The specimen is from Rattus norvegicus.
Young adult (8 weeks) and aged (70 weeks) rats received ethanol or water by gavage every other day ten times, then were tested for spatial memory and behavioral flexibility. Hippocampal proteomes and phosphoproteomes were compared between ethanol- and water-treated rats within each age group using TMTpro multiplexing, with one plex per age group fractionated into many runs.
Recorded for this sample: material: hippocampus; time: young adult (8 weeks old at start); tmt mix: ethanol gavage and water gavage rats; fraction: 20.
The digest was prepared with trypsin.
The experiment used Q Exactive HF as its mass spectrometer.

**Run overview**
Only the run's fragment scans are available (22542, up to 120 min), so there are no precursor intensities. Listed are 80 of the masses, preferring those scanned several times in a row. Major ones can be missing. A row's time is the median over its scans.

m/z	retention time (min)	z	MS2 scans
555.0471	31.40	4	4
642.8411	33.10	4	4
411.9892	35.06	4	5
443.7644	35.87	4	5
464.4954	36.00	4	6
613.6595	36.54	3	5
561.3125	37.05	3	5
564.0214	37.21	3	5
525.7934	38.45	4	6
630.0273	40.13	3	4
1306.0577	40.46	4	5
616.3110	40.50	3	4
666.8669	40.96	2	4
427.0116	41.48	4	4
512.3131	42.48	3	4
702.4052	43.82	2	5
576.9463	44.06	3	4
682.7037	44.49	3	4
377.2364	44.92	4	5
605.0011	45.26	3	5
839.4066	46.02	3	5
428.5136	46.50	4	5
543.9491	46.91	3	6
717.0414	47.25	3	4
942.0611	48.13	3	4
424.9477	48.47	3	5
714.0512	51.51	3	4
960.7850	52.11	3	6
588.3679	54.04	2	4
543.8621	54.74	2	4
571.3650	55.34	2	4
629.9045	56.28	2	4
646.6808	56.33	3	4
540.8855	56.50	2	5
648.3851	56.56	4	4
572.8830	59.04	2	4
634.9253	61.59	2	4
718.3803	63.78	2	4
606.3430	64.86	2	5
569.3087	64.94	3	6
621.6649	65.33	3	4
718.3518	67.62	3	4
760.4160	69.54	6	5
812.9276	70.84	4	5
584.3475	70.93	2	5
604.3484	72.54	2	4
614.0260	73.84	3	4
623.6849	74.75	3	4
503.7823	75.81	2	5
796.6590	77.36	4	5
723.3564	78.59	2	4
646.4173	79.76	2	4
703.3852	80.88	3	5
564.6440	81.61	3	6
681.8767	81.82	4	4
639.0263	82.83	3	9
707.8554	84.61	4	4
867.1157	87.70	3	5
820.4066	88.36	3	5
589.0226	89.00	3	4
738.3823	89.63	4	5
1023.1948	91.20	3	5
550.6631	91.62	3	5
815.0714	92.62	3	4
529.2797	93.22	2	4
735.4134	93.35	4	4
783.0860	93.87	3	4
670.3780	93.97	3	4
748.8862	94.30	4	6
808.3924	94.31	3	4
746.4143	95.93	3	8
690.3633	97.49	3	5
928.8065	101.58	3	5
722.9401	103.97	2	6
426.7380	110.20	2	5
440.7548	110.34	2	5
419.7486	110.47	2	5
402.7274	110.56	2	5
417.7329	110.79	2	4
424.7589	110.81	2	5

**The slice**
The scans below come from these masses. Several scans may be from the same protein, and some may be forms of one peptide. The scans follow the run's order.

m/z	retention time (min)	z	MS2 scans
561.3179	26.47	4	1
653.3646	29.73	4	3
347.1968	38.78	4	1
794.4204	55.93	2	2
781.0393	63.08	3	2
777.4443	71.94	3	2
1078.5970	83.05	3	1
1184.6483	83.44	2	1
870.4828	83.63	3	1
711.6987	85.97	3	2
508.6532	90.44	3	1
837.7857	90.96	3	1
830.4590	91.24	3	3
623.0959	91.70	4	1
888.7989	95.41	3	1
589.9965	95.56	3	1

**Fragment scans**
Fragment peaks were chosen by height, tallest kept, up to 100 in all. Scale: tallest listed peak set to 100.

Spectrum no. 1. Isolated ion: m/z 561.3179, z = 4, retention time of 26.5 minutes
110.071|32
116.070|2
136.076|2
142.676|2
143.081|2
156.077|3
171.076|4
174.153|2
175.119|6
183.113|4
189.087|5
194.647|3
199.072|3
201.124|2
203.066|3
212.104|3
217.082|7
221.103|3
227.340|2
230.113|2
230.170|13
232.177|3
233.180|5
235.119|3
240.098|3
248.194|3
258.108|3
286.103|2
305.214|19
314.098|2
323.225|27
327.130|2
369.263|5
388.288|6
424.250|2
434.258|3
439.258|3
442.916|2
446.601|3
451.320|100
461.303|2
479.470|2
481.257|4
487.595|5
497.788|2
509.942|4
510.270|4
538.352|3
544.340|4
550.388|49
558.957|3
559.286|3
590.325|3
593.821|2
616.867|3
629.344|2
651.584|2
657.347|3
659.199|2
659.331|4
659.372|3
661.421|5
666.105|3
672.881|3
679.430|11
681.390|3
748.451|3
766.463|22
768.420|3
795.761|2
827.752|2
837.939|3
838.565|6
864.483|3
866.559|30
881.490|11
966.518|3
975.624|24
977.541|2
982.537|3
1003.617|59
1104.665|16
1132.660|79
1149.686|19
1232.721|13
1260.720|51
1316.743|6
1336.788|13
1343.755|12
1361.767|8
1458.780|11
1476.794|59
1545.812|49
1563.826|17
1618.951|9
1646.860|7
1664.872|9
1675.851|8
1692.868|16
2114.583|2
Fragment matches:
mz,ion
451.320,y1 +K[TMTpro]
550.388,y2 +V
679.430,y3 +E
766.463,y4 +S
881.490,y5 +D
982.537,y6 +T
369.263,b1²⁺ +[TMTpro]-K[TMTpro]
866.559,b2 +E
1003.617,b3 +H
1132.660,b4 +E
1260.720,b5 +Q
1361.767,b6 +T
681.390,b6²⁺
1476.794,b7 +D
1563.826,b8 +S
1692.868,b9 +E
661.421,y3-H2O
748.451,y4-H2O
1343.755,b6-H2O
1458.780,b7-H2O
1545.812,b8-H2O
1675.851,b9-NH3
837.939,b9-H2O²⁺
838.565,a2
975.624,a3
1104.665,a4
1232.721,a5
1664.872,a9
189.087,int. TD-CO
199.072,int. TD-H2O
203.066,int. DS
212.104,int. QT-H2O
217.082,int. TD
230.113,int. QT
240.098,int. EQ-H2O
258.108,int. EQ
110.071,imm. H
305.214,cleaved tag
Shortlist:
1) [TMTpro]-K[TMTpro]EHEQTDSEVK[TMTpro] | 99%

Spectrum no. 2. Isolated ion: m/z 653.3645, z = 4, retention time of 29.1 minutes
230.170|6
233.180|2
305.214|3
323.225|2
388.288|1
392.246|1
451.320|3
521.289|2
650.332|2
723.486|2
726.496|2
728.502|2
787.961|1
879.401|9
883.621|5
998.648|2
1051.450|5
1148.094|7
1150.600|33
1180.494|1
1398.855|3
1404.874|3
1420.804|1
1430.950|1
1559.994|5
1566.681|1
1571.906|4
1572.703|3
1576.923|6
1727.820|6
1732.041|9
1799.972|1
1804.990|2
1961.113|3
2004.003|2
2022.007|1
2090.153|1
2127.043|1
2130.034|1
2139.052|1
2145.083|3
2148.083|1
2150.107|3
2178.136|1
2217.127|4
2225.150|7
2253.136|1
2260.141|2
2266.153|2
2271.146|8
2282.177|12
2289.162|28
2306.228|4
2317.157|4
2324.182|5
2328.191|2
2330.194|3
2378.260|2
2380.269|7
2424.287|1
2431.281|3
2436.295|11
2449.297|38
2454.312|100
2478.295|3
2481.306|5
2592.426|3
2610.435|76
Fragment matches:
mz,ion
451.320,y1 +K[TMTpro]
883.621,y2 +K[TMTpro]
998.648,y3 +D
1430.950,y4 +K[TMTpro]
1559.994,y5 +E
1732.041,y7 +GD
1961.113,y10 +GGD
2090.153,y11 +E
392.246,b1 +[TMTpro]-S
521.289,b2 +E
650.332,b3 +E
879.401,b6 +GGD
1051.450,b8 +GD
1180.494,b9 +E
1727.820,b11 +K[TMTpro]D
2610.435,p
305.214,cleaved tag
Shortlist:
1) [TMTpro]-SEEGGDGDEK[TMTpro]DK[TMTpro]K[TMTpro] | 90%

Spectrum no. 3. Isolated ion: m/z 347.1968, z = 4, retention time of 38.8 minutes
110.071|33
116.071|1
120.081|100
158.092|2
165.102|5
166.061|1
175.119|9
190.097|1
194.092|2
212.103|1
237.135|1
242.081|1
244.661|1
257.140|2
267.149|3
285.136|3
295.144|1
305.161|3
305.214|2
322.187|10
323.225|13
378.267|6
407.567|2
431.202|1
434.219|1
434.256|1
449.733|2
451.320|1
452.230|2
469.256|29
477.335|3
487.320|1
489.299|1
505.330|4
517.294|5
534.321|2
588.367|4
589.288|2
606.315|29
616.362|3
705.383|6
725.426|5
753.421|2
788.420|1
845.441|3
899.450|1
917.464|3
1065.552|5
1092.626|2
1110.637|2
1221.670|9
Fragment matches:
mz,ion
175.119,y1 +R
322.187,y2 +F
469.256,y3 +F
606.315,y4 +H
705.383,y5 +V
158.092,y1-NH3
305.161,y2-NH3
452.230,y3-NH3
589.288,y4-NH3
295.144,y4-NH3²⁺
788.420,y6-H2O
917.464,y7-NH3
237.135,int. VH
257.140,int. HF-CO
285.136,int. HF
110.071,imm. H
120.081,imm. F
305.214,cleaved tag
Shortlist:
1) [TMTpro]-FQTVHFFR | 99%

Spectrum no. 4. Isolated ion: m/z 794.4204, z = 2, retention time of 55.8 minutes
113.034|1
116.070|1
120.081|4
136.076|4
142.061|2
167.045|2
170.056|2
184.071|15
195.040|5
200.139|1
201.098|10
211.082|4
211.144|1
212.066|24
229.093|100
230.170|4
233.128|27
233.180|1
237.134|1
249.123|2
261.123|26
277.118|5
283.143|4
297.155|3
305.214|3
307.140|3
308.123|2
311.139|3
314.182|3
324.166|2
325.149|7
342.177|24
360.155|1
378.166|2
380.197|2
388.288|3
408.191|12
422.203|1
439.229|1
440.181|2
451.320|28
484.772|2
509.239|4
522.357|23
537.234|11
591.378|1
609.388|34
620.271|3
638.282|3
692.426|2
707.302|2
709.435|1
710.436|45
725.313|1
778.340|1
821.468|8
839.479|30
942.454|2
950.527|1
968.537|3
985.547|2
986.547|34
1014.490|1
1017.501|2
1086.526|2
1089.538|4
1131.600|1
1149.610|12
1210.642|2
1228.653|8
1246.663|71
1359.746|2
Fragment matches:
mz,ion
451.320,y1 +K[TMTpro]
522.357,y2 +A
609.388,y3 +S
710.436,y4 +T
839.479,y5 +E
986.547,y6 +F
1149.610,y7 +Y
1246.663,y8 +P
1359.746,y9 +I
229.093,b2 +NN
342.177,b3 +I
439.229,b4 +P
591.378,y3-H2O
692.426,y4-H2O
821.468,y5-H2O
968.537,y6-H2O
484.772,y6-H2O²⁺
1131.600,y7-H2O
1228.653,y8-H2O
211.082,b2-H2O
212.066,b2-NH3
324.166,b3-H2O
325.149,b3-NH3
422.203,b4-NH3
201.098,a2
314.182,a3
211.144,int. IP
233.128,int. PY-CO
249.123,int. FE-CO
261.123,int. PY
277.118,int. FE
283.143,int. YF-CO
311.139,int. YF
360.155,int. FET-H2O
378.166,int. FET
408.191,int. PYF
440.181,int. YFE
537.234,int. PYFE
638.282,int. PYFET
725.313,int. PYFETS
120.081,imm. F
136.076,imm. Y
305.214,cleaved tag
Shortlist:
1) NNIPYFETSAK[TMTpro] | 99%

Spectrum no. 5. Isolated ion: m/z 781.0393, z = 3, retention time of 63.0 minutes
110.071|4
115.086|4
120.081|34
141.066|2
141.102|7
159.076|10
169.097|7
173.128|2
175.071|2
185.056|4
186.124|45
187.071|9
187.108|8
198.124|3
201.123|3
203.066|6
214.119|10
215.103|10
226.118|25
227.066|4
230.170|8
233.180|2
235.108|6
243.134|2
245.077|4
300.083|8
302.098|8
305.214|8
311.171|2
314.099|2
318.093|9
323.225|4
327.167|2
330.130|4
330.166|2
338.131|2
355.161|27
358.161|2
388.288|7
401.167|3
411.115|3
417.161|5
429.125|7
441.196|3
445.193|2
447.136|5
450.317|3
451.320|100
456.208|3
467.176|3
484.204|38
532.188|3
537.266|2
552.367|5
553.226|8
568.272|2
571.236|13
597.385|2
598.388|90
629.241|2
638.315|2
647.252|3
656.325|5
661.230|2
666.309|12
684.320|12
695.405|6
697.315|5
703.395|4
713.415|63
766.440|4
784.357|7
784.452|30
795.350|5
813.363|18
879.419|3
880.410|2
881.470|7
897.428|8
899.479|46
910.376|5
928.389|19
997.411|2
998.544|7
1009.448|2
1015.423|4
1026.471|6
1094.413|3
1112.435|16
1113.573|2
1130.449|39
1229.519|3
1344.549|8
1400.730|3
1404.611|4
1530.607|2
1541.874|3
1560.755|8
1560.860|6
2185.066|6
Fragment matches:
mz,ion
451.320,y1 +K[TMTpro]
598.388,y2 +F
713.415,y3 +D
784.452,y4 +A
899.479,y5 +D
998.544,y6 +V
1113.573,y7 +D
214.119,b2 +NV
311.171,b3 +P
568.272,b5 +QE
697.315,b6 +E
897.428,b8 +SL
1026.471,b9 +E
695.405,y3-H2O
766.440,y4-H2O
881.470,y5-H2O
879.419,b8-H2O
880.410,b8-NH3
1009.448,b9-NH3
186.124,a2
159.076,int. DA-CO
173.128,int. SL-CO
175.071,int. DS-CO
185.056,int. DS-H2O
187.071,int. DA
187.108,int. DV-CO
198.124,int. PQ-CO
201.123,int. SL
203.066,int. DS
215.103,int. DV
226.118,int. PQ
227.066,int. ED-H2O
243.134,int. LE
245.077,int. ED
300.083,int. DSD-H2O
302.098,int. DAD
318.093,int. DSD
330.130,int. DVD
330.166,int. ESL
355.161,int. PQE
358.161,int. LED
401.167,int. DVDA
417.161,int. DSDV
445.193,int. SLED
447.136,int. EDSD
484.204,int. PQEE
571.236,int. PQEES
684.320,int. PQEESL
120.081,imm. F
305.214,cleaved tag
Shortlist:
1) NVPQEESLEDSDVDADFK[TMTpro] | 99%

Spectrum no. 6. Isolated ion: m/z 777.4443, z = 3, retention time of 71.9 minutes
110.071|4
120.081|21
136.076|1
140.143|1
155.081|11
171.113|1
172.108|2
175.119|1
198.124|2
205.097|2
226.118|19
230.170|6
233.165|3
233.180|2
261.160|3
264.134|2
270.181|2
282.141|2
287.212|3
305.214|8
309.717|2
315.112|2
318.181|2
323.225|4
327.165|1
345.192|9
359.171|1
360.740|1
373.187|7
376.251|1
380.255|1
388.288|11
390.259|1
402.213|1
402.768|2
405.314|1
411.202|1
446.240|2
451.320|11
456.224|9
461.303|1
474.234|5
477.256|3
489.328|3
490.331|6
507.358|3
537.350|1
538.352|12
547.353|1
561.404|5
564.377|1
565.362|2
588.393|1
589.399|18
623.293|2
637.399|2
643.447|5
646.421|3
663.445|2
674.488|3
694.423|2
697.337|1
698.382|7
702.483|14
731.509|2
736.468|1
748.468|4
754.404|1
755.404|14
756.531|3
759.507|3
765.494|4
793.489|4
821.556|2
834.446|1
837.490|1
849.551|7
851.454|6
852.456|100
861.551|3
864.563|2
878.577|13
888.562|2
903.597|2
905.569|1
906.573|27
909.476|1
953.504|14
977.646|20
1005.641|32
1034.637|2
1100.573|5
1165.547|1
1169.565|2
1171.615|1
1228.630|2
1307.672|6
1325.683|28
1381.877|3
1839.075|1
Fragment matches:
mz,ion
451.320,y1 +K[TMTpro]
538.352,y2 +S
698.382,y3 +C[Carbamidomethyl]
755.404,y4 +G
852.456,y5 +P
953.504,y6 +T
477.256,y6²⁺
1100.573,y7 +F
1171.615,y8 +A
1228.630,y9 +G
1325.683,y10 +P
490.331,b2 +K[TMTpro]G
589.399,b3 +V
702.483,b4 +L
849.551,b5 +F
906.573,b6 +G
1005.641,b7 +V
834.446,y5-H2O
1307.672,y10-H2O
888.562,b6-H2O
405.314,a1
561.404,a3
674.488,a4
821.556,a5
878.577,a6
977.646,a7
155.081,int. PG
205.097,int. FG
226.118,int. PGA
233.165,int. LF-CO
261.160,int. LF
270.181,int. GVL
315.112,int. PGC[Carbamidomethyl]
318.181,int. LFG
373.187,int. PGAF
474.234,int. PGAFT
120.081,imm. F
305.214,cleaved tag
Shortlist:
1) K[TMTpro]GVLFGVPGAFTPGC[Carbamidomethyl]SK[TMTpro] | 98%

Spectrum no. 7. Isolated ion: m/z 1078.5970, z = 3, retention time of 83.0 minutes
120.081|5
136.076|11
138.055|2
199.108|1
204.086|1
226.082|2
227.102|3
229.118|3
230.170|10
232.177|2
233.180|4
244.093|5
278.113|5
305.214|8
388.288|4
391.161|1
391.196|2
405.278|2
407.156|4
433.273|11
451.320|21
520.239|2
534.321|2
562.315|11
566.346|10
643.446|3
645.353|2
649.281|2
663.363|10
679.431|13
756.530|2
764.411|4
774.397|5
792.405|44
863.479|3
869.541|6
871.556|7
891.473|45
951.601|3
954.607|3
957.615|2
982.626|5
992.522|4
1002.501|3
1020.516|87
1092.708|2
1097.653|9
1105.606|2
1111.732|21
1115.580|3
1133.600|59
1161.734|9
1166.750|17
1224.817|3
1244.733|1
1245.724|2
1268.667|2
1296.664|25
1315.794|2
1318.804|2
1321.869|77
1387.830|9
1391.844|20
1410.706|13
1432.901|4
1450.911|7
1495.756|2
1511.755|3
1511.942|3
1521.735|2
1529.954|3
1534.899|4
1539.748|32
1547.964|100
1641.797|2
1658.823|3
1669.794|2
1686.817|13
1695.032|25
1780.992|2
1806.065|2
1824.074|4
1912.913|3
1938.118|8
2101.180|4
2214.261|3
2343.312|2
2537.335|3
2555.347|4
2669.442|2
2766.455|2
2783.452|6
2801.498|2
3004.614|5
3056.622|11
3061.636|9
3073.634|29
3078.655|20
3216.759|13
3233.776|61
Fragment matches:
mz,ion
451.320,y1 +K[TMTpro]
566.346,y2 +D
679.431,y3 +L
1111.732,y4 +K[TMTpro]
1224.817,y5 +I
1321.869,y6 +P
1450.911,y7 +E
1547.964,y8 +P
1695.032,y9 +F
1824.074,y10 +E
1938.118,y11 +N
2101.180,y12 +Y
2214.261,y13 +L
2343.312,y14 +E
2801.498,y18
433.273,b1 +[TMTpro]-Q
562.315,b2 +E
663.363,b3 +T
792.405,b4 +E
891.473,b5 +V
1020.516,b6 +E
1133.600,b7 +L
1296.664,b8 +Y
1410.706,b9 +N
1539.748,b10 +E
1686.817,b11 +F
1912.913,b13 +PE
2555.347,b16 +PIK[TMTpro]
2783.452,b18 +LD
1432.901,y7-H2O
1529.954,y8-H2O
1806.065,y10-H2O
645.353,b3-H2O
774.397,b4-H2O
1002.501,b6-H2O
1115.580,b7-H2O
1521.735,b10-H2O
1669.794,b11-NH3
2537.335,b16-H2O
2766.455,b18-NH3
405.278,a1
534.321,a2
764.411,a4
863.479,a5
992.522,a6
1105.606,a7
1268.667,a8
1511.755,a10
1658.823,a11
3233.776,p
199.108,int. PE-CO
226.082,int. NE-H2O
227.102,int. PE
229.118,int. EV
244.093,int. NE
278.113,int. YN
391.161,int. NEF
391.196,int. LYN
407.156,int. YNE
520.239,int. ELYN
643.446,int. PIK[TMTpro]
756.530,int. PIK[TMTpro]L
869.541,int. PEPIK[TMTpro]
871.556,int. PIK[TMTpro]LD
982.626,int. PEPIK[TMTpro]L
120.081,imm. F
136.076,imm. Y
305.214,cleaved tag
Shortlist:
1) [TMTpro]-QETEVELYNEFPEPIK[TMTpro]LDK[TMTpro] | 99%

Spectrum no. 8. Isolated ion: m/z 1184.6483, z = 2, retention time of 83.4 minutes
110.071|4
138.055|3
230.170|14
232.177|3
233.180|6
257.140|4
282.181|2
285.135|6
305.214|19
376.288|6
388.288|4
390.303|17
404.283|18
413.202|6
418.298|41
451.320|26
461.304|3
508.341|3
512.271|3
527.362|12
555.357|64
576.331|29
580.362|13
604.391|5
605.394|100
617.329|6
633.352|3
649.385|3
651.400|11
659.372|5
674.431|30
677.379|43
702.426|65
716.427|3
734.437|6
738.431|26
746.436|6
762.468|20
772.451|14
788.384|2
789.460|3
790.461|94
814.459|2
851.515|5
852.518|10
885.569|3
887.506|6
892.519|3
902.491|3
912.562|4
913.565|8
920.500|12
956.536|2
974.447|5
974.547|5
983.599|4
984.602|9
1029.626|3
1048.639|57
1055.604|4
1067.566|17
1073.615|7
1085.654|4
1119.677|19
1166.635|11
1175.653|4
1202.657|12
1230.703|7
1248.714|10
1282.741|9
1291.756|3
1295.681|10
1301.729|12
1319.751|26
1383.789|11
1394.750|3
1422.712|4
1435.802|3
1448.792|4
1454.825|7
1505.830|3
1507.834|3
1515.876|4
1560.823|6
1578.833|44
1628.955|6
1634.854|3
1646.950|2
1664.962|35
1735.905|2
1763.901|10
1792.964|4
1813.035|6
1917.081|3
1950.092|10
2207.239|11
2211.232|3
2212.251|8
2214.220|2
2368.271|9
Fragment matches:
mz,ion
451.320,y1 +K[TMTpro]
508.341,y2 +G
605.394,y3 +P
734.437,y4 +E
920.500,y6 +EG
1067.566,y7 +F
1166.635,y8 +V
1295.681,y9 +E
1394.750,y10 +V
1578.833,y12 +PS
1792.964,y14 +TI
404.283,b1 +[TMTpro]-V
461.304,b2 +G
576.331,b3 +D
677.379,b4 +T
790.461,b5 +I
974.547,b7 +PS
1073.615,b8 +V
1202.657,b9 +E
1301.729,b10 +V
1448.792,b11 +F
1634.854,b13 +EG
1763.901,b14 +E
716.427,y4-H2O
902.491,y6-H2O
1560.823,y12-H2O
659.372,b4-H2O
772.451,b5-H2O
956.536,b7-H2O
1055.604,b8-H2O
376.288,a1
649.385,a4
762.468,a5
1735.905,a14
413.202,int. PSVE
512.271,int. PSVEV
305.214,cleaved tag
Shortlist:
1) [TMTpro]-VGDTIPSVEVFEGEPGK[TMTpro] | 99%

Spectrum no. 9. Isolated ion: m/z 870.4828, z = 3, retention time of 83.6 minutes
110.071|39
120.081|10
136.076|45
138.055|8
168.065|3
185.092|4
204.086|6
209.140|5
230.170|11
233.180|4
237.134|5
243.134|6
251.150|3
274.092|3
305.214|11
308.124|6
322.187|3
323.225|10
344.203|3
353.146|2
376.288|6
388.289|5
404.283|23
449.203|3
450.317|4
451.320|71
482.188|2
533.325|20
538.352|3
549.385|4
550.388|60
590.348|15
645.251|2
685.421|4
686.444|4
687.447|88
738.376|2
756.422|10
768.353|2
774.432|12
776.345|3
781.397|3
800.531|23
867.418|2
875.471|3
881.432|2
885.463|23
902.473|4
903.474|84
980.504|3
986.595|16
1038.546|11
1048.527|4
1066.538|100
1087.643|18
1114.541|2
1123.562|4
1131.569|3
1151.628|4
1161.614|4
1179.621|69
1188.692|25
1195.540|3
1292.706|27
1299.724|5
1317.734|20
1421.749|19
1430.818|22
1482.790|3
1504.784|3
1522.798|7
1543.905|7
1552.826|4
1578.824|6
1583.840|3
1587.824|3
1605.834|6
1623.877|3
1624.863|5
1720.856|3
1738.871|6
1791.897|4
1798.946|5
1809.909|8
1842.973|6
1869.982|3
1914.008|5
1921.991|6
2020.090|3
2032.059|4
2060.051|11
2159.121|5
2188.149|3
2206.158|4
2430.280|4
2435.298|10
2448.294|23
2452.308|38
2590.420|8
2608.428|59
Fragment matches:
mz,ion
451.320,y1 +K[TMTpro]
550.388,y2 +V
687.447,y3 +H
800.531,y4 +L
986.595,y6 +DA
1087.643,y7 +T
1188.692,y8 +T
1317.734,y9 +E
1430.818,y10 +L
1543.905,y11 +I
2020.090,y15
2206.158,y17 +EG
404.283,b1 +[TMTpro]-V
533.325,b2 +E
590.348,b3 +G
774.432,b5 +PS
903.474,b6 +E
1066.538,b7 +Y
1179.621,b8 +I
1292.706,b9 +L
1421.749,b10 +E
1522.798,b11 +T
1738.871,b13 +TD
1809.909,b14 +A
2060.051,b16 +LH
2159.121,b17 +V
1299.724,y9-H2O
2188.149,y17-H2O
756.422,b5-H2O
885.463,b6-H2O
1048.527,b7-H2O
1161.614,b8-H2O
1504.784,b11-H2O
1605.834,b12-H2O
1720.856,b13-H2O
1791.897,b14-H2O
376.288,a1
1038.546,a7
1151.628,a8
2032.059,a16
185.092,int. PS
209.140,int. HV-CO
237.134,int. HV
243.134,int. LE
251.150,int. LH
322.187,int. ALH
110.071,imm. H
136.076,imm. Y
305.214,cleaved tag
Shortlist:
1) [TMTpro]-VEGPSEYILETTDALHVK[TMTpro] | 99%

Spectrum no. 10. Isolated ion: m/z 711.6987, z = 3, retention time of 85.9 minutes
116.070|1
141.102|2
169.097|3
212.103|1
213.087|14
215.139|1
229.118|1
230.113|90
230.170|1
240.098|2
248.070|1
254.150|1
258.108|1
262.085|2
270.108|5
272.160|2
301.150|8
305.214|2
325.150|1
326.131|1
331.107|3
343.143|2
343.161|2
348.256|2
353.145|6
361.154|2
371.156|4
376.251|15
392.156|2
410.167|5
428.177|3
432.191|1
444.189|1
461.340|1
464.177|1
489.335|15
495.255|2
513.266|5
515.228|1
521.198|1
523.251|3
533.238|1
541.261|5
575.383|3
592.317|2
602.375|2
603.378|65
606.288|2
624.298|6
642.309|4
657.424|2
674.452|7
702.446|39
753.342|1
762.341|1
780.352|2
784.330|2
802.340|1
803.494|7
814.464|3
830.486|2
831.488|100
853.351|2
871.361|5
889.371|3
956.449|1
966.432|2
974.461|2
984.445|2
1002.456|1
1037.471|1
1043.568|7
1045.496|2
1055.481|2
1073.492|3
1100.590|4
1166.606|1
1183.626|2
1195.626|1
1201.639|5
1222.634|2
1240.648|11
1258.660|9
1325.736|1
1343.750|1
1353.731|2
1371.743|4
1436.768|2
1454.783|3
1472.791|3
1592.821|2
Fragment matches:
mz,ion
230.113,y2 +PN
301.150,y3 +A
762.341,y7
376.251,b1 +[TMTpro]-A
489.335,b2 +L
603.378,b3 +N
702.446,b4 +V
831.488,b5 +E
1043.568,b7 +PD
1100.590,b8 +G
1201.639,b9 +T
1258.660,b10 +G
1371.743,b11 +L
1472.791,b12 +T
212.103,y2-H2O
213.087,y2-NH3
1073.492,y11-NH3
814.464,b5-NH3
1183.626,b9-H2O
1240.648,b10-H2O
1353.731,b11-H2O
1454.783,b12-H2O
348.256,a1
461.340,a2
575.383,a3
674.452,a4
803.494,a5
1343.750,a11
141.102,int. AP-CO
169.097,int. AP
215.139,int. LT
229.118,int. VE
248.070,int. C[Carbamidomethyl]S
254.150,int. TGL-H2O
262.085,int. TC[Carbamidomethyl]
270.108,int. PDG
272.160,int. TGL
325.150,int. NVE-H2O
343.143,int. C[Carbamidomethyl]SL-H2O
343.161,int. NVE
361.154,int. C[Carbamidomethyl]SL
371.156,int. PDGT
428.177,int. PDGTG
432.191,int. GLTC[Carbamidomethyl]
541.261,int. PDGTGL
305.214,cleaved tag
Shortlist:
1) [TMTpro]-ALNVEPDGTGLTC[Carbamidomethyl]SLAPN | 99%

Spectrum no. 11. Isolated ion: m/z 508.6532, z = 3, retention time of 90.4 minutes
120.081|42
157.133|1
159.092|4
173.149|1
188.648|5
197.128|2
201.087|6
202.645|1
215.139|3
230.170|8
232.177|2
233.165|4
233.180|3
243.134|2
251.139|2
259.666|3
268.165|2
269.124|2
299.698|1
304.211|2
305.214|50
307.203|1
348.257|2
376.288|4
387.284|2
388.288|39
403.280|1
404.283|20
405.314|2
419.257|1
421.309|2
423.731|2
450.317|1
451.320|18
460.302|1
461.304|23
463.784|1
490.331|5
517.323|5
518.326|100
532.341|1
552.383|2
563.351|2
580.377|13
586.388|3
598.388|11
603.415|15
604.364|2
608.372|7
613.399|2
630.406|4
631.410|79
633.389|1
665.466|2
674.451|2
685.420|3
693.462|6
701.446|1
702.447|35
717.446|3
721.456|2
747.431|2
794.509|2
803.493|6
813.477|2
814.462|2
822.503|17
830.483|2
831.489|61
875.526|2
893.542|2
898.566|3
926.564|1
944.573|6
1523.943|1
Fragment matches: no ion series assigned
Shortlist: not identified

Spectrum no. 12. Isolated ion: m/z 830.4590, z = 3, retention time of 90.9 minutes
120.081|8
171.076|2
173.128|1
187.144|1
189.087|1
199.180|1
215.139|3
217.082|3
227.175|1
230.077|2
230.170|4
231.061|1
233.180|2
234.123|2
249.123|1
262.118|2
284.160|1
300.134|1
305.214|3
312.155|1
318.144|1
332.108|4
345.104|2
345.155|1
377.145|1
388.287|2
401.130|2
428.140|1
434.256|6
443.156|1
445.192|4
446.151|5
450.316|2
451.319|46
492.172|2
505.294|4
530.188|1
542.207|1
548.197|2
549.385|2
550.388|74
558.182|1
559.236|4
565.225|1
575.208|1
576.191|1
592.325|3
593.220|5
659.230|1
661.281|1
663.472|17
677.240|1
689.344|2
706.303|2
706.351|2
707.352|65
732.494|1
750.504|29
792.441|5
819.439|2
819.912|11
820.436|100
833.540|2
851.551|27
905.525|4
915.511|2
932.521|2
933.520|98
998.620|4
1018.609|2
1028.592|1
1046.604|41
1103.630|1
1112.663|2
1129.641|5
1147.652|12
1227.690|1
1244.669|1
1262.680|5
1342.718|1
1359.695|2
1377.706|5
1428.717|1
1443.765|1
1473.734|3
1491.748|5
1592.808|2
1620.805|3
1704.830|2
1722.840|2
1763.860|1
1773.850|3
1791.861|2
Fragment matches:
mz,ion
451.319,y1 +K[TMTpro]
550.388,y2 +V
663.472,y3 +I
750.504,y4 +S
851.551,y5 +T
998.620,y6 +F
1112.663,y7 +N
1227.690,y8 +D
1342.718,y9 +D
1443.765,y10 +T
434.256,b1 +[TMTpro]-E
505.294,b2 +A
592.325,b3 +S
707.352,b4 +D
820.436,b5 +I
933.520,b6 +I
1046.604,b7 +L
1147.652,b8 +T
1262.680,b9 +D
1377.706,b10 +D
1491.748,b11 +N
732.494,y4-H2O
833.540,y5-H2O
689.344,b4-H2O
915.511,b6-H2O
1028.592,b7-H2O
1129.641,b8-H2O
1244.669,b9-H2O
1359.695,b10-H2O
1473.734,b11-H2O
1620.805,b12-H2O
1722.840,b13-NH3
792.441,a5
905.525,a6
1018.609,a7
171.076,int. TS-H2O
187.144,int. LT-CO
189.087,int. TS
199.180,int. II-CO
215.139,int. LT
217.082,int. TD
227.175,int. II
230.077,int. DN
231.061,int. DD
234.123,int. NF-CO
249.123,int. FT
262.118,int. NF
332.108,int. TDD
345.104,int. DDN
377.145,int. DNF
445.192,int. LTDD
446.151,int. TDDN
492.172,int. DDNF
120.081,imm. F
305.214,cleaved tag
Shortlist:
1) [TMTpro]-EASDIILTDDNFTSIVK[TMTpro] | 99%

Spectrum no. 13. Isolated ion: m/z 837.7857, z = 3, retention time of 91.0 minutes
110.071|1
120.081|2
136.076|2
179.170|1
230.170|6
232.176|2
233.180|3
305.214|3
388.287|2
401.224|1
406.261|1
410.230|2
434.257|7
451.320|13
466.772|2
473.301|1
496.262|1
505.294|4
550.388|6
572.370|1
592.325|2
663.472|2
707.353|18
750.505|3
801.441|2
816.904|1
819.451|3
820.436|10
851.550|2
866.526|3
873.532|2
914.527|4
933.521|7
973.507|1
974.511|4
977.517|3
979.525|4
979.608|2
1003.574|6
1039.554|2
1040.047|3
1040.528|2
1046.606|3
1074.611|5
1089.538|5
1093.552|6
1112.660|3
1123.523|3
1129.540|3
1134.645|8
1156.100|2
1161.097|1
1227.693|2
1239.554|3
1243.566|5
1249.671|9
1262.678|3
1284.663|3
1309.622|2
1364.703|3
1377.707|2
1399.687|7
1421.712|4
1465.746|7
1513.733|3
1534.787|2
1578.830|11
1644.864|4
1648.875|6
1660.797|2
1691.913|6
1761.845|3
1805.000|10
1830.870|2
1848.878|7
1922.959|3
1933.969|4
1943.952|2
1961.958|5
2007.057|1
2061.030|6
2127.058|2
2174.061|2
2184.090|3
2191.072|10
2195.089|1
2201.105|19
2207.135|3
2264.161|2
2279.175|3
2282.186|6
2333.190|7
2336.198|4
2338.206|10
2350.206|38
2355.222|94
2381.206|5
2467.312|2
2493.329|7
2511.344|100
Compared with scan 12, this peptide measures about 21.98 Da heavier. The peaks in common include scan 12's b7, b9, y1, y2, y3, y4, y5 and y7. Moved by the same mass: scan 12's b10 to 1399.687, b11 to 1513.733, y8 to 1249.671, y9 to 1364.703, y10 to 1465.746.
Fragment matches:
mz,ion
451.320,y1 +K[TMTpro]
550.388,y2 +V
663.472,y3 +I
750.505,y4 +S
851.550,y5 +T
1112.660,y7 +NF
1249.671,y8 +D[Cation:Na]
1364.703,y9 +D
1465.746,y10 +T
1578.830,y11 +L
1691.913,y12 +I
1805.000,y13 +I
2007.057,y15 +SD
1039.554,y16²⁺ +A
434.257,b1 +[TMTpro]-E
505.294,b2 +A
592.325,b3 +S
707.353,b4 +D
820.436,b5 +I
933.521,b6 +I
1046.606,b7 +L
1262.678,b9 +TD
1399.687,b10 +D[Cation:Na]
1513.733,b11 +N
1660.797,b12 +F
1761.845,b13 +T
1848.878,b14 +S
1961.958,b15 +I
2061.030,b16 +V
1830.870,b14-H2O
1943.952,b15-H2O
406.261,a1
1933.969,a15
2511.344,p
120.081,imm. F
305.214,cleaved tag
1040.047,y16²⁺ M+1
Shortlist:
1) [TMTpro]-EASDIILTDDNFTSIVK[TMTpro] and a sodium ion in place of a proton (+21.982 Da), position not fixed by the fragments | 90%

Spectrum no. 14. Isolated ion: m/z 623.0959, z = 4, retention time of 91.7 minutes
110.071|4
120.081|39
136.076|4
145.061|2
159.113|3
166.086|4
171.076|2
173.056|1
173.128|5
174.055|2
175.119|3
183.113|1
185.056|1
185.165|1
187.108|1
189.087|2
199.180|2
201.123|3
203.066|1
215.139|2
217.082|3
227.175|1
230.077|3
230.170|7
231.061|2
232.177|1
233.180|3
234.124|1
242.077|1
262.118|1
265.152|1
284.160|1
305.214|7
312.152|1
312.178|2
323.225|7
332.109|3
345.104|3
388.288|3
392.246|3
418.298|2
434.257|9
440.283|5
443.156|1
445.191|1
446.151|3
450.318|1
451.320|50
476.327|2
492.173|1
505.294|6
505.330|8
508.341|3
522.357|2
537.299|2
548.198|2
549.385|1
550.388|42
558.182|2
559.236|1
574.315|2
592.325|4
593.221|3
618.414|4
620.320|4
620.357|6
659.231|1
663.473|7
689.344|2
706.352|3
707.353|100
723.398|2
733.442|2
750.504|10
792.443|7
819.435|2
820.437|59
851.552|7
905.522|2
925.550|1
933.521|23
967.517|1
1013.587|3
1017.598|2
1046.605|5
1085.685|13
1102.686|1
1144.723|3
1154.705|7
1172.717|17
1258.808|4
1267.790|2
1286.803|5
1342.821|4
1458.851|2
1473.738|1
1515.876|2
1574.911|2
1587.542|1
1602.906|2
Same neutral mass as scan 12, at another charge. The peaks in common include scan 12's b5, b6, b7, y1, y2, y3, y4 and y5.
Fragment matches:
mz,ion
451.320,y1 +K[TMTpro]
550.388,y2 +V
663.473,y3 +I
750.504,y4 +S
851.552,y5 +T
434.257,b1 +[TMTpro]-E
505.294,b2 +A
592.325,b3 +S
707.353,b4 +D
820.437,b5 +I
933.521,b6 +I
1046.605,b7 +L
574.315,b3-H2O
689.344,b4-H2O
1473.738,b11-H2O
792.443,a5
905.522,a6
171.076,int. TS-H2O
173.128,int. SI-CO
183.113,int. SI-H2O
185.056,int. SD-H2O
189.087,int. TS
199.180,int. II-CO
201.123,int. SI
203.066,int. SD
215.139,int. LT
217.082,int. TD
227.175,int. II
230.077,int. DN
231.061,int. DD
234.124,int. NF-CO
262.118,int. NF
332.109,int. TDD
345.104,int. DDN
445.191,int. LTDD
446.151,int. TDDN
492.173,int. DDNF
120.081,imm. F
305.214,cleaved tag
Shortlist:
1) [TMTpro]-EASDIILTDDNFTSIVK[TMTpro] | 99%

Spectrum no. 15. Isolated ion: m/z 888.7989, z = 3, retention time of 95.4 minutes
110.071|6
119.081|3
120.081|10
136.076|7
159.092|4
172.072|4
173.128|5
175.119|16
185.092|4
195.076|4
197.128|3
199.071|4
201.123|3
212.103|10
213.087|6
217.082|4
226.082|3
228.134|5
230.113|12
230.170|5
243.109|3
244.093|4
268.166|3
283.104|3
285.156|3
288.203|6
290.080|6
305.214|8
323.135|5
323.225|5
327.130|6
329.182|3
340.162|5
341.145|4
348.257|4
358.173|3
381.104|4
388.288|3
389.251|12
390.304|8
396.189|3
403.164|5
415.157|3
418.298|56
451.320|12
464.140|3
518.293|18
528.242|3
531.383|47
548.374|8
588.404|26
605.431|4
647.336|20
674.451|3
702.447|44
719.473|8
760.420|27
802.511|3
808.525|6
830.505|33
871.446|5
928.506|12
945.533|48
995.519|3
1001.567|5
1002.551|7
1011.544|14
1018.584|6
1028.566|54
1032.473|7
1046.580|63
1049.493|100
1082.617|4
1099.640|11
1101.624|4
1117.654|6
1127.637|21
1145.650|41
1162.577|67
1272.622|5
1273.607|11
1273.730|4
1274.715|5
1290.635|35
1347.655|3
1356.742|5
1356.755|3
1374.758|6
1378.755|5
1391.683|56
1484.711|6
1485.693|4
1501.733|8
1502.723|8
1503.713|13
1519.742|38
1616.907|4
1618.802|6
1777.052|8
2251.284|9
Fragment matches:
mz,ion
175.119,y1 +R
288.203,y2 +I
389.251,y3 +T
518.293,y4 +E
647.336,y5 +E
760.420,y6 +L
1049.493,y8 +C[Carbamidomethyl]E
1162.577,y9 +I
1290.635,y10 +Q
1391.683,y11 +T
1519.742,y12 +Q
1618.802,y13 +V
418.298,b1 +[TMTpro]-I
531.383,b2 +L
588.404,b3 +G
702.447,b4 +N
830.505,b5 +Q
945.533,b6 +D
1046.580,b7 +T
1145.650,b8 +V
1374.758,b10 +QT
871.446,y7-H2O
1032.473,y8-NH3
1272.622,y10-H2O
1273.607,y10-NH3
1501.733,y12-H2O
1502.723,y12-NH3
928.506,b6-NH3
1028.566,b7-H2O
1127.637,b8-H2O
1356.742,b10-H2O
390.304,a1
674.451,a4
802.511,a5
1018.584,a7
1117.654,a8
172.072,int. GN
173.128,int. TV-CO
199.071,int. DT-H2O
201.123,int. TV
212.103,int. QT-H2O
217.082,int. DT
228.134,int. VQ
230.113,int. QT
243.109,int. NQ
244.093,int. QD
285.156,int. LGN
290.080,int. C[Carbamidomethyl]E
329.182,int. TVQ
340.162,int. QTQ-H2O
358.173,int. QTQ
403.164,int. IC[Carbamidomethyl]E
415.157,int. GNQD
305.214,cleaved tag
Shortlist:
1) [TMTpro]-ILGNQDTVQTQIC[Carbamidomethyl]ELEETIR | 99%

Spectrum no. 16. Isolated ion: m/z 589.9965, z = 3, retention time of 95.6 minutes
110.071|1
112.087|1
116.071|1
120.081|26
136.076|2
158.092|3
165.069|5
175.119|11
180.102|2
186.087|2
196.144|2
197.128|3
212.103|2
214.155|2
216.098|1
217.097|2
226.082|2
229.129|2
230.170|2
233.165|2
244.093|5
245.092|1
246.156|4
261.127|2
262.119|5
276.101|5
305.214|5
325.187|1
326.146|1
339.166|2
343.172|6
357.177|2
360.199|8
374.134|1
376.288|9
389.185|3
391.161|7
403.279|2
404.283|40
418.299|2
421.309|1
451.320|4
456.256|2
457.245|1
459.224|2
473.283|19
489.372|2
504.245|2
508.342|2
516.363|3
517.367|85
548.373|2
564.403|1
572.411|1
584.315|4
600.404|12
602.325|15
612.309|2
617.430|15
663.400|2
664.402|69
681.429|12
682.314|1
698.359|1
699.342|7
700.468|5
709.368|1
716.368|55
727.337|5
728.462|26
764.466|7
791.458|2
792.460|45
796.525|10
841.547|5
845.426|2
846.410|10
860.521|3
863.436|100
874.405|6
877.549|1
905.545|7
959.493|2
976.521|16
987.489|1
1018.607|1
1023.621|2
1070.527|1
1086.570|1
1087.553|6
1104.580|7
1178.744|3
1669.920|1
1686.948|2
Fragment matches:
mz,ion
175.119,y1 +R
246.156,y2 +A
360.199,y3 +N
473.283,y4 +I
602.325,y5 +E
716.368,y6 +N
863.436,y7 +F
976.521,y8 +L
1104.580,y9 +Q
404.283,b1 +[TMTpro]-V
517.367,b2 +L
664.402,b3 +M[Oxidation]
792.460,b4 +Q
905.545,b5 +L
158.092,y1-NH3
229.129,y2-NH3
343.172,y3-NH3
456.256,y4-NH3
698.359,y6-H2O
699.342,y6-NH3
845.426,y7-H2O
846.410,y7-NH3
959.493,y8-NH3
1086.570,y9-H2O
1087.553,y9-NH3
600.404,b3-CH4SO
728.462,b4-CH4SO
841.547,b5-CH4SO
376.288,a1
489.372,a2
764.466,a4
877.549,a5
584.315,p-NH3³⁺
186.087,int. NA
216.098,int. NE-CO
226.082,int. NE-H2O
244.093,int. NE
261.127,int. LM[Oxidation]
262.119,int. FN
276.101,int. M[Oxidation]Q
339.166,int. NEI-H2O
357.177,int. NEI
389.185,int. LM[Oxidation]Q
391.161,int. FNE
504.245,int. LFNE
112.087,imm. R-NH3
120.081,imm. F
305.214,cleaved tag
Shortlist:
1) [TMTpro]-VLM[Oxidation]QLFNEINAR | 99%

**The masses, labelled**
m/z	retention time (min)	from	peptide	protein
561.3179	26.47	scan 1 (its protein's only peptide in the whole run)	[TMTpro]-K[TMTpro]EHEQTDSEVK[TMTpro]	Trip11 (rests on one peptide)
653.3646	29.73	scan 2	[TMTpro]-SEEGGDGDEK[TMTpro]DK[TMTpro]K[TMTpro]	Atp2b1
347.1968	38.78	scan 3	[TMTpro]-FQTVHFFR	Glod4
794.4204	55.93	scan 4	NNIPYFETSAK[TMTpro]	Rab7a
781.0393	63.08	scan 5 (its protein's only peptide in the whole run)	NVPQEESLEDSDVDADFK[TMTpro]	Kpna3 (rests on one peptide)
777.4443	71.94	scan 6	K[TMTpro]GVLFGVPGAFTPGC[Carbamidomethyl]SK[TMTpro]	Prdx5
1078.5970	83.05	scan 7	[TMTpro]-QETEVELYNEFPEPIK[TMTpro]LDK[TMTpro]	Rab7a
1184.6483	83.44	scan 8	[TMTpro]-VGDTIPSVEVFEGEPGK[TMTpro]	Prdx5
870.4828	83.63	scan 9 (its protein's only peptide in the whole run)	[TMTpro]-VEGPSEYILETTDALHVK[TMTpro]	Sh2b1 (rests on one peptide)
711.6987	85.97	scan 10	[TMTpro]-ALNVEPDGTGLTC[Carbamidomethyl]SLAPN	Prdx5
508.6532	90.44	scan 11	unassigned	-
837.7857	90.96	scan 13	[TMTpro]-EASDIILTDDNFTSIVK[TMTpro] and a sodium ion in place of a proton (+21.982 Da), position not fixed by the fragments	Atp2b1 (or a close relative)
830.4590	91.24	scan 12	[TMTpro]-EASDIILTDDNFTSIVK[TMTpro]	Atp2b1 (or a close relative)
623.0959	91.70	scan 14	[TMTpro]-EASDIILTDDNFTSIVK[TMTpro]	Atp2b1 (or a close relative)
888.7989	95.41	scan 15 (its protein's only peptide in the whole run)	[TMTpro]-ILGNQDTVQTQIC[Carbamidomethyl]ELEETIR	Trim46 (rests on one peptide)
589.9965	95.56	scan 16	[TMTpro]-VLM[Oxidation]QLFNEINAR	Atp2b1

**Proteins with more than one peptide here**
- Scans 2, 12, 13, 14 and 16: 3 peptides of Plasma membrane calcium-transporting ATPase 1 (Atp2b1, P11505). These scans cover residues 338-350, 824-840 and 980-991 of its 1220 residues. 1 of the peptides could also come from a close relative.
- Scans 4 and 7: 2 peptides of Ras-related protein Rab-7a (Rab7a, P09527). These scans cover residues 147-157 and 176-194 of its 207 residues.
- Scans 6, 8 and 10: 3 peptides of Peroxiredoxin-5, mitochondrial (Prdx5, Q9R063). These scans cover residues 57-73, 85-101 and 191-208 of its 213 residues.